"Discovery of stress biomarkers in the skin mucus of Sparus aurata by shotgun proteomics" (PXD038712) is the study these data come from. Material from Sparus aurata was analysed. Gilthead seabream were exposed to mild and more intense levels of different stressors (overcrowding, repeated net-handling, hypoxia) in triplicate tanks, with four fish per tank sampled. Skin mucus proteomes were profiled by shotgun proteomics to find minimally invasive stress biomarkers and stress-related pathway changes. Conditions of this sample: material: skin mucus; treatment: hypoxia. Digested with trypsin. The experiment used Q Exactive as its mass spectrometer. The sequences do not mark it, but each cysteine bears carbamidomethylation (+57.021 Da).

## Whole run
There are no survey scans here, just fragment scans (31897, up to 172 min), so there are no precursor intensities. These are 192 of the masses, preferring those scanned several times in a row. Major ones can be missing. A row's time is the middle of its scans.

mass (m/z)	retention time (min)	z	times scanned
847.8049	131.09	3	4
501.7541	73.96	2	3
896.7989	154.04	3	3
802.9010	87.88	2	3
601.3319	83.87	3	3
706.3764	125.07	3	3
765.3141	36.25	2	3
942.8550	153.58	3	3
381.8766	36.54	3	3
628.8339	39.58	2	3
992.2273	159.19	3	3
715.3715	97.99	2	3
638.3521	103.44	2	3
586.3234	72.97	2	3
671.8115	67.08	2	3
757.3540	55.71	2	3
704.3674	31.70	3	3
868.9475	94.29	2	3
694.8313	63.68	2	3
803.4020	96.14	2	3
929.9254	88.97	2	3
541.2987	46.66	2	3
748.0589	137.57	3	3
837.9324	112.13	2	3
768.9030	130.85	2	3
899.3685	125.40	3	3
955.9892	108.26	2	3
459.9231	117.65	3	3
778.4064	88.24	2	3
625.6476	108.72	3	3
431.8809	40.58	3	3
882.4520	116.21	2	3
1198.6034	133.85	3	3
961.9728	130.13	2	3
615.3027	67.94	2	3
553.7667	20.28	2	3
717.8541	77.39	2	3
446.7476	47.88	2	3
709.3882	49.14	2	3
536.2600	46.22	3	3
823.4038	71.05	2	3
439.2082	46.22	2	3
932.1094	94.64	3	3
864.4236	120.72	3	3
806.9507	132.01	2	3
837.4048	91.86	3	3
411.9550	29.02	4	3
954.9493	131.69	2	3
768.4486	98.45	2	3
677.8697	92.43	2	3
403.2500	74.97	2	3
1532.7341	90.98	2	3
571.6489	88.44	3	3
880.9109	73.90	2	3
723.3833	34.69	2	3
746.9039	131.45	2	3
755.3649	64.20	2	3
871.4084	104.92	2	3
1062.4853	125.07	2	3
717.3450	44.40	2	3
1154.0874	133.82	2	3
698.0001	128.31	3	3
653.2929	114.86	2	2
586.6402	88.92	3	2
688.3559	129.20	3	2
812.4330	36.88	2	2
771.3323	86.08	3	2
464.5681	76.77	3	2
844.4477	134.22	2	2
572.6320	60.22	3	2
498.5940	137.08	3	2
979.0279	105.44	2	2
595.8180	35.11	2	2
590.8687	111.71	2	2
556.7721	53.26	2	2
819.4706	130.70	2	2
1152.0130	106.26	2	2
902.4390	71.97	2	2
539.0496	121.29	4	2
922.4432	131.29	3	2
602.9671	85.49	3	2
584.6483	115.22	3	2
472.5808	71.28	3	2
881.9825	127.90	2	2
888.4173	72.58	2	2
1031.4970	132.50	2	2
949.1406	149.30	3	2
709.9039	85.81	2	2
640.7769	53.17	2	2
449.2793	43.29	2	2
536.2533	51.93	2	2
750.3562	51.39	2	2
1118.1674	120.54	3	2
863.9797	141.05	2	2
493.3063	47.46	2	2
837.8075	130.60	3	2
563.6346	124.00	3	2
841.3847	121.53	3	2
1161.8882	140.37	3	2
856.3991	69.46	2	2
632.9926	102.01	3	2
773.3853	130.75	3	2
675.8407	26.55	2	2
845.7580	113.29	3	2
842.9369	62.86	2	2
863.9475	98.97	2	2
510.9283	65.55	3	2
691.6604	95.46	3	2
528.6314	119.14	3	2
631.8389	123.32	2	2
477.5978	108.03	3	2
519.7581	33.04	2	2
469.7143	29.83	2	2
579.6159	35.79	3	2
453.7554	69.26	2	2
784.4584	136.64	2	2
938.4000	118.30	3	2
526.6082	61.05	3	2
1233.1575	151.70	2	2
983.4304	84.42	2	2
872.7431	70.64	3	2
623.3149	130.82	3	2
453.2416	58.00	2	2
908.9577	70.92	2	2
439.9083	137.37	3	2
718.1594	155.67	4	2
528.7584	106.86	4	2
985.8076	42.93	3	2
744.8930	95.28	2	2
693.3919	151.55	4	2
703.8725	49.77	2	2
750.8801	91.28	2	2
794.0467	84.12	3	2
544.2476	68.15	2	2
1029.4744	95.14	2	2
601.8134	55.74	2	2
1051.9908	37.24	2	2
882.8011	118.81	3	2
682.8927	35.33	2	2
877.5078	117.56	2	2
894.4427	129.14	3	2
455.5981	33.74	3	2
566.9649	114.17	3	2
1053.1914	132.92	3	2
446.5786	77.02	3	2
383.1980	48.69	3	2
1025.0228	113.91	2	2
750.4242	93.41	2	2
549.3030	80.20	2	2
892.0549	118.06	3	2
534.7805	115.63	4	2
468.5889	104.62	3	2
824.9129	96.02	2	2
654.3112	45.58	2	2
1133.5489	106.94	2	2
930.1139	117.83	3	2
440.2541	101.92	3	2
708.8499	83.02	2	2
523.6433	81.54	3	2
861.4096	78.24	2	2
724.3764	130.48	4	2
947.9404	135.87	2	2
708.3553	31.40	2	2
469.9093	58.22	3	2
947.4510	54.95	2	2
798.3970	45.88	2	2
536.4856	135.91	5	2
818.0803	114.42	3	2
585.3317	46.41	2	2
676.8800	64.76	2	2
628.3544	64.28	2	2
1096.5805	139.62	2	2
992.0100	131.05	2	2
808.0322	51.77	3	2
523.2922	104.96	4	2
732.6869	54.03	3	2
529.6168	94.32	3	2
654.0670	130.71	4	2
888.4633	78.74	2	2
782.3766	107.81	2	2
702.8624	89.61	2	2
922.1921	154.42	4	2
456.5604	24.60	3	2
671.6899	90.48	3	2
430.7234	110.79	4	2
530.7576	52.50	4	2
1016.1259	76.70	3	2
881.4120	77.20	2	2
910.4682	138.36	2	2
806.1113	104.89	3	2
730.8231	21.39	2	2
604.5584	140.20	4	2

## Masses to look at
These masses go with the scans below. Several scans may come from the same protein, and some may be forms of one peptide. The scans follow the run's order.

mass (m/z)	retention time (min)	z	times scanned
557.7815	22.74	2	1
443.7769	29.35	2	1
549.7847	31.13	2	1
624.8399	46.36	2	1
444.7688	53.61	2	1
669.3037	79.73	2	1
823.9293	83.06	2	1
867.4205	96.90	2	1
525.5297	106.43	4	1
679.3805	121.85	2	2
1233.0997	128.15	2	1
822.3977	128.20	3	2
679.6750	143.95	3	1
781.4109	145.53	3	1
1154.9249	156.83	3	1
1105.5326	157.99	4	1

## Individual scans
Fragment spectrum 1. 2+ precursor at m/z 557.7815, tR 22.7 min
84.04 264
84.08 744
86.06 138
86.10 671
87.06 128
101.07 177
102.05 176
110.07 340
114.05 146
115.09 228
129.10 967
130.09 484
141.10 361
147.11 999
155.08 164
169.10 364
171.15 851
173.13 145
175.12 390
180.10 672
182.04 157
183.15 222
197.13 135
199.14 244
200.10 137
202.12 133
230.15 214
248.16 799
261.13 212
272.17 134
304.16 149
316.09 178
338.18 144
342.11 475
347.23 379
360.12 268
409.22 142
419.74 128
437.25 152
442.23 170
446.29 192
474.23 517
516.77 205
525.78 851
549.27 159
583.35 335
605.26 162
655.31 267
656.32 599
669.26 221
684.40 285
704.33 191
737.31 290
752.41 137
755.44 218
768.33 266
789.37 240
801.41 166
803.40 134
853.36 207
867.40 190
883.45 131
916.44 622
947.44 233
Proposed sequence: [Gln->pyro-Glu]-QTM[Oxidation]ATHVVTK
Estimated confidence: 99%
Other contenders: none
Source protein: Neoverrucotoxin subunit beta-like (LOC115571480, A0A671Y352)
Explained peaks: 84.04 a1, 84.08 K-NH3 immonium, 101.07 Q immonium, 110.07 H immonium, 129.10 y1-H2O, 130.09 y1-NH3, 147.11 y1, 230.15 y2-H2O, 248.16 y2, 338.18 int THV, 342.11 b3-H2O, 347.23 y3, 360.12 b3, 409.22 int ATHV, 437.25 int THVV, 446.29 y4, 525.78 precursor-CH4SO^2, 583.35 y5, 605.26 b6-CH4SO, 669.26 b6, 684.40 y6, 704.33 b7-CH4SO, 755.44 y7, 768.33 b7, 803.40 b8-CH4SO, 867.40 b8

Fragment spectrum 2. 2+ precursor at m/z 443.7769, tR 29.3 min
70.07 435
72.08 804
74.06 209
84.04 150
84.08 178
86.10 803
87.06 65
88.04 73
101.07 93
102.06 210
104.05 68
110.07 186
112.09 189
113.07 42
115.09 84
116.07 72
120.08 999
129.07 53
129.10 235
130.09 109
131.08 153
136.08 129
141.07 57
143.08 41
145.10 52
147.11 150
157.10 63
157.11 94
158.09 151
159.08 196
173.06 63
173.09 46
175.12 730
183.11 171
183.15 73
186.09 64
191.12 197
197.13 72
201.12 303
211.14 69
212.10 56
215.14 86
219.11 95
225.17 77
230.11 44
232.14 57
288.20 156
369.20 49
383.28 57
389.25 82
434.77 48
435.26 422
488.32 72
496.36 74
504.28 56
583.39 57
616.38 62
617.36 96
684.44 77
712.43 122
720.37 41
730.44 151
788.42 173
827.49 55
Proposed sequence: RLILSER
Estimated confidence: 98%
Other contenders: none
Source protein: Neoverrucotoxin subunit beta-like (LOC115571480, A0A671Y352)
Explained peaks: 84.04 E-H2O immonium, 86.10 L/I immonium, 102.06 E immonium, 112.09 R-NH3 immonium, 157.11 y1-H2O, 158.09 y1-NH3, 175.12 y1, 383.28 b3, 434.77 precursor-H2O^2, 435.26 precursor-NH3^2, 496.36 b4, 504.28 y4, 583.39 b5, 617.36 y5, 684.44 a6, 712.43 b6, 730.44 y6
Likely interfering peptide: VGDQVTLR (2+), giving 157.10 b2, 288.20 y2, 389.25 y3, 488.32 y4, 616.38 y5, 788.42 y7

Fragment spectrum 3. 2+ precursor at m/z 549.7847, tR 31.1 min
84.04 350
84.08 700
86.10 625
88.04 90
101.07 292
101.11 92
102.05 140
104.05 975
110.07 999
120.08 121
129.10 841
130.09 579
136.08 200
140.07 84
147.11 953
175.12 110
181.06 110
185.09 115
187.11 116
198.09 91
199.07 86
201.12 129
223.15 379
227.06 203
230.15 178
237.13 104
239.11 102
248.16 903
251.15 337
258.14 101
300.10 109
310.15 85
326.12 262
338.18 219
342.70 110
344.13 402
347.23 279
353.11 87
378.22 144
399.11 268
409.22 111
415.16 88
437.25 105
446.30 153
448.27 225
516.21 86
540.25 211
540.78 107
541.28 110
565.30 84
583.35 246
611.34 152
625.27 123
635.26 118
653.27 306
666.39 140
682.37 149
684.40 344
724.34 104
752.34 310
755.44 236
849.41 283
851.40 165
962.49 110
Against scan 1, this peptide measures about 15.99 Da lighter. Shared peaks include scan 1's y1, y2, y3, y4, y5, y6 and y7. Moved by the same mass: scan 1's b3 to 344.13, b6 to 653.27, b7 to 752.34, b8 to 851.40.
Proposed sequence: [Gln->pyro-Glu]-QTMATHVVTK
Estimated confidence: 99%
Other contenders: none
Source protein: Neoverrucotoxin subunit beta-like (LOC115571480, A0A671Y352)
Explained peaks: 84.04 a1, 84.08 K-NH3 immonium, 101.07 Q immonium, 101.11 K immonium, 104.05 M immonium, 110.07 H immonium, 129.10 y1-H2O, 130.09 y1-NH3, 147.11 y1, 185.09 a2, 201.12 int VT, 230.15 y2-H2O, 237.13 int HV, 239.11 int TH, 248.16 y2, 310.15 int ATH, 326.12 b3-H2O, 338.18 int THV, 342.70 y6^2, 344.13 b3, 347.23 y3, 378.22 y7^2, 409.22 int ATHV, 415.16 b4, 437.25 int THVV, 446.30 y4, 516.21 b5, 540.78 precursor-H2O^2, 541.28 precursor-H2O^2 iso1, 583.35 y5, 625.27 a6, 635.26 b6-H2O, 653.27 b6, 666.39 y6-H2O, 684.40 y6, 724.34 a7, 752.34 b7, 755.44 y7, 851.40 b8

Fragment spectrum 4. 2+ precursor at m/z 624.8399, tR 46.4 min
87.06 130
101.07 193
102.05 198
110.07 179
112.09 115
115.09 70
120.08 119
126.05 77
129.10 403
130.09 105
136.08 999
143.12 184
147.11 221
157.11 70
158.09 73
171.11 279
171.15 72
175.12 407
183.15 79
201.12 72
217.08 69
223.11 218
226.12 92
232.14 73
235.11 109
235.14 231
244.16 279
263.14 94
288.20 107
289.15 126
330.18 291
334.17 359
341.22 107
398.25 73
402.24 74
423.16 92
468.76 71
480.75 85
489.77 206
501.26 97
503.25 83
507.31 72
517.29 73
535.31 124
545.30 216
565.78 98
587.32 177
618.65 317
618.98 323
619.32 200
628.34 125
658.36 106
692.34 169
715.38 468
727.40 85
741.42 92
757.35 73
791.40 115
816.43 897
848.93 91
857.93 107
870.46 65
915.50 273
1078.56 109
Proposed sequence: VAYVTGAGQGIGR
Estimated confidence: 99%
Other contenders: none
Source protein: D-arabinitol 2-dehydrogenase [ribulose-forming] (zgc:113054, A0A671XF61)
Explained peaks: 101.07 Q immonium, 112.09 R-NH3 immonium, 136.08 Y immonium, 143.12 a2, 157.11 y1-H2O, 158.09 y1-NH3, 171.11 b2, 175.12 y1, 232.14 y2, 334.17 b3, 402.24 y4, 587.32 y6, 658.36 y7, 715.38 y8, 816.43 y9, 915.50 y10, 1078.56 y11
Likely interfering peptide: RLQLTEENLDRAQER (3+), giving 398.25 b3, 503.25 y4, 741.42 b6, 870.46 b7

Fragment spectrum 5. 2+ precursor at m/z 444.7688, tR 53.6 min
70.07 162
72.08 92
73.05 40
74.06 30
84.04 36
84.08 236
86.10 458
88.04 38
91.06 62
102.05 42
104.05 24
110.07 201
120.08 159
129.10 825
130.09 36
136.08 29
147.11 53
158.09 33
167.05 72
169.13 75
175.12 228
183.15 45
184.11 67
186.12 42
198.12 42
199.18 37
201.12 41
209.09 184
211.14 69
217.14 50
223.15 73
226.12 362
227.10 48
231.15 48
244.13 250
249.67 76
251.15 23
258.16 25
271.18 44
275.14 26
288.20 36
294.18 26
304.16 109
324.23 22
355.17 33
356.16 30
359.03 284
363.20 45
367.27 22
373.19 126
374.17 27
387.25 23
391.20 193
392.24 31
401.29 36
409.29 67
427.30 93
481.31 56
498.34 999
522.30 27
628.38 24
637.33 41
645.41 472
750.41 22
Proposed sequence: DKFPLIR
Estimated confidence: 99%
Other contenders: none
Source protein: Neoverrucotoxin subunit beta-like (LOC115571480, A0A671Y352)
Explained peaks: 70.07 P immonium, 84.08 K-NH3 immonium, 86.10 L/I immonium, 88.04 a1, 120.08 F immonium, 158.09 y1-NH3, 175.12 y1, 183.15 int PL-CO, 211.14 int PL, 226.12 b2-H2O, 227.10 b2-NH3, 244.13 b2, 249.67 y4^2, 271.18 y2-NH3, 288.20 y2, 324.23 int PLI, 363.20 a3, 373.19 b3-H2O, 374.17 b3-NH3, 387.25 y6^2, 391.20 b3, 401.29 y3, 481.31 y4-NH3, 498.34 y4, 628.38 y5-NH3, 645.41 y5

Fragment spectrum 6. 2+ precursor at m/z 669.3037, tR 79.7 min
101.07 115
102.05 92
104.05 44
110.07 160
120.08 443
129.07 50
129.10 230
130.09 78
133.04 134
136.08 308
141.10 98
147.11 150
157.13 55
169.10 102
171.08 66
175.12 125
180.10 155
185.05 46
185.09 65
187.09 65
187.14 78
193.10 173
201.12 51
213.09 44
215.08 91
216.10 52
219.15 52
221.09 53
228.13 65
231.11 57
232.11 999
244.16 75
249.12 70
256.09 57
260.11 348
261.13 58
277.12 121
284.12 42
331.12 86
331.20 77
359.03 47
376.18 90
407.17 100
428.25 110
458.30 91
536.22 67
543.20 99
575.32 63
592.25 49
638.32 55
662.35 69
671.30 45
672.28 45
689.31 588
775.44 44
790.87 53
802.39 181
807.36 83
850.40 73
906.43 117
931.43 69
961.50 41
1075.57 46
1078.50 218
Proposed sequence: CVFELPSENDK
Estimated confidence: 99%
Other contenders: none
Source protein: Vesicle-associated membrane protein-associated protein A (VAPA, A0A671VT40)
Explained peaks: 102.05 E immonium, 120.08 F immonium, 129.10 y1-H2O, 130.09 y1-NH3, 133.04 a1, 147.11 y1, 185.09 int PS, 232.11 a2, 249.12 int FE-CO, 260.11 b2, 277.12 int FE, 331.12 int SEN, 376.18 y3, 407.17 b3, 536.22 b4, 543.20 int PSEND, 592.25 y5, 671.30 y6-H2O, 672.28 y6-NH3, 689.31 y6, 802.39 y7, 931.43 y8, 1078.50 y9

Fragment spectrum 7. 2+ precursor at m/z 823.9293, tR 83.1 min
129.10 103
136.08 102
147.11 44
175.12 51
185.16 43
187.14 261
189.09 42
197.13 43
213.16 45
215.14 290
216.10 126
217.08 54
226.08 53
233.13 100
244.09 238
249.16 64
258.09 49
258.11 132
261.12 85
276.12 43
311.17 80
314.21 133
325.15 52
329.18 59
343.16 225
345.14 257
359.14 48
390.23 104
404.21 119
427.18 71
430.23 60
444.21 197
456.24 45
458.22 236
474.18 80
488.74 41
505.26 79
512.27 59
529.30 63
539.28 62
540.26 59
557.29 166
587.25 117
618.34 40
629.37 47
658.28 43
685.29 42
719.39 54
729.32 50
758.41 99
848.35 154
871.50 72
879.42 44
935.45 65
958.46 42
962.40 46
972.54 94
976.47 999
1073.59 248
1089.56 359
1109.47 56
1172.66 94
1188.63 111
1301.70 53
Proposed sequence: none found

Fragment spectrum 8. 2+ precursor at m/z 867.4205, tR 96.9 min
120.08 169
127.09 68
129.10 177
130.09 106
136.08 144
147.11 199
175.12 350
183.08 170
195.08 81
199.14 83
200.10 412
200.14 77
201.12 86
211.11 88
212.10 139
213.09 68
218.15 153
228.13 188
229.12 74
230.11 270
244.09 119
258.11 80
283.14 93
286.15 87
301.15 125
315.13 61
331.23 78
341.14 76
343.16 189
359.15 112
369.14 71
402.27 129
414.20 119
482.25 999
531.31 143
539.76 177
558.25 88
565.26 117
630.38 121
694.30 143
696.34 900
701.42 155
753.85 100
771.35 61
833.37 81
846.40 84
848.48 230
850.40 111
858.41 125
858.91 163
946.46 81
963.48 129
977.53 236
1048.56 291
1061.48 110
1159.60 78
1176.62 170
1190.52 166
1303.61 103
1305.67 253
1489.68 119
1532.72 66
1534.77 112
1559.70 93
Proposed sequence: VQDALEDLREMQMR
Estimated confidence: 99%
Other contenders: none
Source protein: Neoverrucotoxin subunit beta-like (LOC115571480, A0A671Y352)
Explained peaks: 175.12 y1, 200.14 a2, 201.12 int DL-CO, 211.11 b2-NH3, 228.13 b2, 229.12 int DL, 244.09 int QD, 315.13 int QDA, 343.16 b3, 414.20 b4, 482.25 y7^2, 539.76 y8^2, 565.26 y4, 694.30 y5, 696.34 y11^2, 753.85 y12^2, 771.35 b7, 833.37 y6-NH3, 850.40 y6, 858.41 precursor-H2O^2, 858.91 precursor-NH3^2, 946.46 y7-NH3, 963.48 y7, 1061.48 y8-NH3, 1190.52 y9-NH3, 1303.61 y10-NH3, 1489.68 y12-NH3, 1559.70 b13

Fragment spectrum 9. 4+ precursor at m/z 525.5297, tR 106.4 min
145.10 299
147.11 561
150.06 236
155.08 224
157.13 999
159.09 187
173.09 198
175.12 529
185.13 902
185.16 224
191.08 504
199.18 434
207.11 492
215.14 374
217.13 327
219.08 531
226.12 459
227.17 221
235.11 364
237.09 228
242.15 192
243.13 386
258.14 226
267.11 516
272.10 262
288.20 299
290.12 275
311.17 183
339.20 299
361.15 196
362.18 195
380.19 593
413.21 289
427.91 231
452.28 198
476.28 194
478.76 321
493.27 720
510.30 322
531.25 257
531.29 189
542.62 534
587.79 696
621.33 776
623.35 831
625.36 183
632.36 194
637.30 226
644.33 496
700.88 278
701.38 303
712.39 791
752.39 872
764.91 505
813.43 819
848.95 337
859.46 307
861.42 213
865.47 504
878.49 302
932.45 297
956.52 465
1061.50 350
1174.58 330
Proposed sequence: IASMAPGALLLEAHREYEK
Estimated confidence: 99%
Other contenders: none
Source protein: Vacuolar protein sorting-associated protein 16 homolog (VPS16, A0A671YX13)
Explained peaks: 147.11 y1, 157.13 a2, 185.13 b2, 226.12 int APG, 242.15 int GAL, 258.14 y2-H2O, 272.10 int ASM-H2O, 290.12 int ASM, 339.20 int PGAL, 361.15 int ASMA, 452.28 int PGALL, 531.25 y8^2, 542.62 y14^3, 587.79 y9^2, 644.33 y10^2, 700.88 y11^2, 701.38 y11^2 iso1, 764.91 y13^2, 813.43 y14^2, 848.95 y15^2, 861.42 y6, 932.45 y7, 1061.50 y8, 1174.58 y9

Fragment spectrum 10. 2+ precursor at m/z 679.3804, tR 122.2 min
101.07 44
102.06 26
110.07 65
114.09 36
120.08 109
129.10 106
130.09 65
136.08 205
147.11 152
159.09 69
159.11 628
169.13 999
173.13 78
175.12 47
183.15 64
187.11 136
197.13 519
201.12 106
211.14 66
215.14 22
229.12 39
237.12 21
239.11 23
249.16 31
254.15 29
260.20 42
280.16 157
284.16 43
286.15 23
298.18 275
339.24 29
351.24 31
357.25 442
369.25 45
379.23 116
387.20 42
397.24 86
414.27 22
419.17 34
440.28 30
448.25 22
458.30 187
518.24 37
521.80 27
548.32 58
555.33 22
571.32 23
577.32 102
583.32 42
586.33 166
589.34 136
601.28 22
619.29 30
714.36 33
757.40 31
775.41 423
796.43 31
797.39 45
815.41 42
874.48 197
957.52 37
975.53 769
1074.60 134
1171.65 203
Proposed sequence: SVPVTVWMTPLK
Estimated confidence: 99%
Other contenders: none
Source protein: Neoverrucotoxin subunit beta-like (LOC115571480, A0A671Y352)
Explained peaks: 129.10 y1-H2O, 130.09 y1-NH3, 147.11 y1, 159.09 W immonium, 159.11 a2, 169.13 int VP-CO, 173.13 int VT-CO, 183.15 int PL-CO, 187.11 b2, 197.13 int VP, 201.12 int VT, 211.14 int PL, 260.20 y2, 280.16 int PVT-H2O, 284.16 b3, 286.15 int VW, 298.18 int PVT, 339.24 y3-H2O, 357.25 y3, 387.20 int TVW, 397.24 int VPVT, 419.17 int WMT, 440.28 y4-H2O, 458.30 y4, 518.24 int TVWM, 571.32 y5-H2O, 577.32 y10-H2O^2, 583.32 int PVTVW, 586.33 y10^2, 589.34 y5, 714.36 int PVTVWM, 757.40 y6-H2O, 775.41 y6, 874.48 y7, 957.52 y8-H2O, 975.53 y8, 1074.60 y9, 1171.65 y10

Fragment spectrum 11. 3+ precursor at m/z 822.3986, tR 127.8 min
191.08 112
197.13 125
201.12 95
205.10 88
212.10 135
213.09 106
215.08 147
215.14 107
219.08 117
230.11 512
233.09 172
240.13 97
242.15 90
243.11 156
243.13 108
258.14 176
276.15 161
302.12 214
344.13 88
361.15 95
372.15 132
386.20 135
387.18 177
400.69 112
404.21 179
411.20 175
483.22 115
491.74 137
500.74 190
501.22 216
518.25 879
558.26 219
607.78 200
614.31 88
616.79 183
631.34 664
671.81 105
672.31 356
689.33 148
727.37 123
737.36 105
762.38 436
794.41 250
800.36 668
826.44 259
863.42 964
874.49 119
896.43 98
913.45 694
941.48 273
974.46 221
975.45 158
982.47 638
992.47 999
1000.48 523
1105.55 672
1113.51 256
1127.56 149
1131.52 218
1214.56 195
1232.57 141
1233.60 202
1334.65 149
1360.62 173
Proposed sequence: ATTHFNQLSMTQLETMINQEK
Estimated confidence: 99%
Other contenders: none
Source protein: Neoverrucotoxin subunit beta-like (LOC115571480, A0A671Y352)
Explained peaks: 191.08 int SM-CO, 201.12 int LS, 205.10 int MT-CO, 212.10 int TQ-H2O, 215.08 int MT-H2O, 215.14 int LE-CO, 219.08 int SM, 230.11 int TQ, 233.09 int MT, 242.15 int QL, 243.11 int NQ, 243.13 int LE, 258.14 y2-H2O, 276.15 y2, 361.15 int MTQ, 372.15 int NQE, 386.20 y3-H2O, 387.18 y3-NH3, 400.69 b7^2, 404.21 y3, 411.20 b4, 491.74 b9-H2O^2, 500.74 b9^2, 501.22 y4-NH3, 518.25 y4, 558.26 b5, 607.78 b11-H2O^2, 614.31 y5-NH3, 616.79 b11^2, 631.34 y5, 671.81 b12-H2O^2, 672.31 b6, 737.36 b13^2, 762.38 y6, 800.36 b7, 863.42 y7, 896.43 b8-NH3, 913.45 b8, 974.46 b17^2, 975.45 y8-NH3, 982.47 b9-H2O, 992.47 y8, 1000.48 b9, 1105.55 y9, 1113.51 b10-H2O, 1131.52 b10, 1214.56 b11-H2O, 1232.57 b11, 1233.60 y10, 1334.65 y11, 1360.62 b12

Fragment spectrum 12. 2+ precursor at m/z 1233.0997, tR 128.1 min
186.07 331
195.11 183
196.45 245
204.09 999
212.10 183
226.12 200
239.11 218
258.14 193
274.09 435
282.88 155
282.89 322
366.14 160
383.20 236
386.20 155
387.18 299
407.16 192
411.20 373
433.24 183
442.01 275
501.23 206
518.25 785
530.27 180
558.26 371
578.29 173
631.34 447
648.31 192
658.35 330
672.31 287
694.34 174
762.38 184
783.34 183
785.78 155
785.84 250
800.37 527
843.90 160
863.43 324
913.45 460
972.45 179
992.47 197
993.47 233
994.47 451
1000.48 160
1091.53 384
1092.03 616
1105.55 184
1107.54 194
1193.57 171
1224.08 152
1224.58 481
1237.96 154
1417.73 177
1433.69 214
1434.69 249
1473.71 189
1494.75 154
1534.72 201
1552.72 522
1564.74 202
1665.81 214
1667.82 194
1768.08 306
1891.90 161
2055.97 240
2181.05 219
Same neutral mass as scan 11, at another charge and at about the same time. Recurring here: that scan's b8, b9, y4, y5, y6, y7, y8 and y9.
Proposed sequence: ATTHFNQLSMTQLETMINQEK
Estimated confidence: 99%
Other contenders: none
Source protein: Neoverrucotoxin subunit beta-like (LOC115571480, A0A671Y352)
Explained peaks: 239.11 int TH, 258.14 y2-H2O, 383.20 a4, 386.20 y3-H2O, 387.18 y3-NH3, 411.20 b4, 501.23 y4-NH3, 518.25 y4, 530.27 a5, 558.26 b5, 631.34 y5, 672.31 b6, 762.38 y6, 783.34 b7-NH3, 800.37 b7, 843.90 b15-NH3^2, 863.43 y7, 913.45 b8, 992.47 y8, 993.47 y8 iso1, 1000.48 b9, 1105.55 y9, 1224.08 precursor-H2O^2, 1224.58 precursor-NH3^2, 1473.71 b13, 1534.72 y13-H2O, 1552.72 y13, 1665.81 y14

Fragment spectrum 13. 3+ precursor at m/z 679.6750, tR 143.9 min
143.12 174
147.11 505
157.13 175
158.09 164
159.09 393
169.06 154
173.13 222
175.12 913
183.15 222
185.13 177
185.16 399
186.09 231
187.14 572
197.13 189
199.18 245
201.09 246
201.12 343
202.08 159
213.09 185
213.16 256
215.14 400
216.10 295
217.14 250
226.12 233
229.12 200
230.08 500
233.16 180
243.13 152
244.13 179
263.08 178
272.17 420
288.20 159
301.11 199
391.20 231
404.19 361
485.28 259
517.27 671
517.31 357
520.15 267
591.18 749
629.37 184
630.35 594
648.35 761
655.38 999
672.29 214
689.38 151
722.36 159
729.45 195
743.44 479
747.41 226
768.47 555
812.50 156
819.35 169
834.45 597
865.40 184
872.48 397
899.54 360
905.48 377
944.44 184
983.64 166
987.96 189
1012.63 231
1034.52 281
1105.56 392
Proposed sequence: NDATAQAFIAEASVMTQLR
Estimated confidence: 99%
Other contenders: none
Source protein: Tyrosine-protein kinase (CSK, A0A671Y0V6)
Explained peaks: 158.09 y1-NH3, 175.12 y1, 202.08 a2, 226.12 int ATA-H2O, 230.08 b2, 244.13 int ATA, 288.20 y2, 301.11 b3, 517.31 y4, 648.35 y5, 672.29 b7, 747.41 y6, 819.35 b8, 834.45 y7, 905.48 y8, 1034.52 y9, 1105.56 y10

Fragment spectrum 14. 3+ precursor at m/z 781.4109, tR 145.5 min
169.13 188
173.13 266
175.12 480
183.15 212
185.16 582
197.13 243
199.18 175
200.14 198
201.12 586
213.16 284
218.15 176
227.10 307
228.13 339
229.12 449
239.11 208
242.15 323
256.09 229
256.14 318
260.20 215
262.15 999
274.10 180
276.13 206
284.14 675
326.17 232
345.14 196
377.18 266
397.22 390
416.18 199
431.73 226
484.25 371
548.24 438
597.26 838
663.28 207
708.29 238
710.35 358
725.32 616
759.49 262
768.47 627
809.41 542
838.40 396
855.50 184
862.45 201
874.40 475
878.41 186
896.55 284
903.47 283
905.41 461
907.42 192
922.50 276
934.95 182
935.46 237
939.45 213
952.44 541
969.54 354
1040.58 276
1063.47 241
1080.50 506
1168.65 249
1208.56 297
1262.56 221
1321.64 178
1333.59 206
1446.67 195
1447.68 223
Proposed sequence: VLPWLSPEVLQQNLQGYDSR
Estimated confidence: 99%
Other contenders: none
Source protein: STE20-related kinase adapter protein alpha (STRADA, A0A671YD64)
Explained peaks: 175.12 y1, 185.16 a2, 213.16 b2, 262.15 y2, 326.17 int PEV, 377.18 y3, 397.22 int LPW, 484.25 int PWLS, 597.26 y5, 708.29 y6-NH3, 710.35 int PWLSPE, 725.32 y6, 838.40 y7, 922.50 b8, 952.44 y8, 1063.47 y9-NH3, 1080.50 y9, 1208.56 y10, 1321.64 y11

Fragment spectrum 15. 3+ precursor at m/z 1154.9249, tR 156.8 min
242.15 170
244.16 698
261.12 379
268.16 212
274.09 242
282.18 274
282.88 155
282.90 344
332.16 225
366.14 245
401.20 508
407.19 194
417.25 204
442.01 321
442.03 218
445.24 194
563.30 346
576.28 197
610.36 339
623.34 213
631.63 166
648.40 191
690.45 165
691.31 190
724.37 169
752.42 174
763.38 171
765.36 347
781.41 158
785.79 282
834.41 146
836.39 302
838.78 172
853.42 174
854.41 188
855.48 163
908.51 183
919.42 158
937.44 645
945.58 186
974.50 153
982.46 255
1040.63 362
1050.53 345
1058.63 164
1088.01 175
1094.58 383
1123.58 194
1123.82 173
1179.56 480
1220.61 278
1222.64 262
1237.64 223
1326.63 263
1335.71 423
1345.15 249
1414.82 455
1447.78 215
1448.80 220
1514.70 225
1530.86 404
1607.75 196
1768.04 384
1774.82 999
Proposed sequence: LLPGLTLQGQITNNPQPYSTFEITASDSIESK
Estimated confidence: 90%
Other contenders: none
Source protein: Neoverrucotoxin subunit beta-like (LOC115571480, A0A671Y352)
Explained peaks: 268.16 int LPG, 563.30 y5, 610.36 int PGLTLQ, 690.45 b7-H2O, 765.36 y7, 836.39 y8, 919.42 y9-H2O, 937.44 y9, 1050.53 y10, 1179.56 y11, 1326.63 y12, 1514.70 y14, 1774.82 y16

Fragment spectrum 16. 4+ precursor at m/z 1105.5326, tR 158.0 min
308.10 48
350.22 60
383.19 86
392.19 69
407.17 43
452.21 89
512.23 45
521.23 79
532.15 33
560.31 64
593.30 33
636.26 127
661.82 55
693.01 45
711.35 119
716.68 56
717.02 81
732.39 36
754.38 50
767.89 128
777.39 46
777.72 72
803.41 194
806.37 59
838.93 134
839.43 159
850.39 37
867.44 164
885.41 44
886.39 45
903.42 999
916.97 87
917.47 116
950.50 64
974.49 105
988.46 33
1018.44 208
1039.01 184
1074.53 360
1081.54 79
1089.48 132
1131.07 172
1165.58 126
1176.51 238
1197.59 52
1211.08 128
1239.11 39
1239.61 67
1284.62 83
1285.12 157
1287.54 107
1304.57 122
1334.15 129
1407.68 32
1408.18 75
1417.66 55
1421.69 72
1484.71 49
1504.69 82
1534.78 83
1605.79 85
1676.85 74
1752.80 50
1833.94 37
Proposed sequence: IVHNESELDREVLAAGVDEALCFVFTSLQSADPGLDEMNK
Estimated confidence: 99%
Other contenders: none
Source protein: Neoverrucotoxin subunit beta-like (LOC115571480, A0A671Y352)
Explained peaks: 308.10 int CF, 350.22 b3, 383.19 int DPGL, 392.19 y3, 407.17 int CFV, 452.21 y8^2, 512.23 int PGLDE, 521.23 y4, 593.30 b5, 636.26 y5, 661.82 b11^2, 693.01 b19^3, 711.35 b12^2, 716.68 b20^3, 717.02 b20^3 iso1, 754.38 b21^3, 767.89 b13^2, 803.41 b14^2, 806.37 y7, 838.93 b15^2, 839.43 b15^2 iso1, 867.44 b16^2, 885.41 y8-H2O, 886.39 y8-NH3, 903.42 y8, 916.97 b17^2, 917.47 b17^2 iso1, 974.49 b18^2, 1018.44 y9, 1039.01 b19^2, 1074.53 b20^2, 1089.48 y10, 1131.07 b21^2, 1176.51 y11, 1211.08 b22^2, 1284.62 b23^2, 1285.12 b23^2 iso1, 1287.54 y12-NH3, 1304.57 y12, 1334.15 b24^2, 1407.68 b25^2, 1408.18 b25^2 iso1, 1417.66 y13, 1421.69 b12, 1504.69 y14, 1534.78 b13, 1676.85 b15, 1752.80 y16

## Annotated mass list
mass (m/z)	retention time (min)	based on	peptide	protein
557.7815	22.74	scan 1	[Gln->pyro-Glu]-QTM[Oxidation]ATHVVTK	Neoverrucotoxin subunit beta-like (A0A671Y352)
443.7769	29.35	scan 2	RLILSER	Neoverrucotoxin subunit beta-like (A0A671Y352)
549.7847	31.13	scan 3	[Gln->pyro-Glu]-QTMATHVVTK	Neoverrucotoxin subunit beta-like (A0A671Y352)
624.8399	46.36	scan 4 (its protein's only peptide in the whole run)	VAYVTGAGQGIGR	D-arabinitol 2-dehydrogenase [ribulose-forming] (A0A671XF61) (rests on one peptide)
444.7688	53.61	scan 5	DKFPLIR	Neoverrucotoxin subunit beta-like (A0A671Y352)
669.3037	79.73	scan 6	CVFELPSENDK	VAPA
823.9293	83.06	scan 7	unassigned	-
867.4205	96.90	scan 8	VQDALEDLREMQMR	Neoverrucotoxin subunit beta-like (A0A671Y352)
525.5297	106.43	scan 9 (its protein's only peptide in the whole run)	IASMAPGALLLEAHREYEK	VPS16 (rests on one peptide)
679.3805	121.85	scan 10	SVPVTVWMTPLK	Neoverrucotoxin subunit beta-like (A0A671Y352)
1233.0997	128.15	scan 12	ATTHFNQLSMTQLETMINQEK	Neoverrucotoxin subunit beta-like (A0A671Y352)
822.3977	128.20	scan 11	ATTHFNQLSMTQLETMINQEK	Neoverrucotoxin subunit beta-like (A0A671Y352)
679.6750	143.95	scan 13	NDATAQAFIAEASVMTQLR	CSK
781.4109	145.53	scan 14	VLPWLSPEVLQQNLQGYDSR	STRADA
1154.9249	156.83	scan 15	LLPGLTLQGQITNNPQPYSTFEITASDSIESK	Neoverrucotoxin subunit beta-like (A0A671Y352)
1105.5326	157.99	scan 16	IVHNESELDREVLAAGVDEALCFVFTSLQSADPGLDEMNK	Neoverrucotoxin subunit beta-like (A0A671Y352)

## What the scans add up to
- Scans 1, 2, 3, 5, 8, 10, 11, 12, 15 and 16: 8 peptides of Neoverrucotoxin subunit beta-like (LOC115571480, A0A671Y352). These scans cover residues 29-60, 106-126, 131-140, 237-248, 269-282, 322-328, 380-419 and 536-542 of its 701 residues.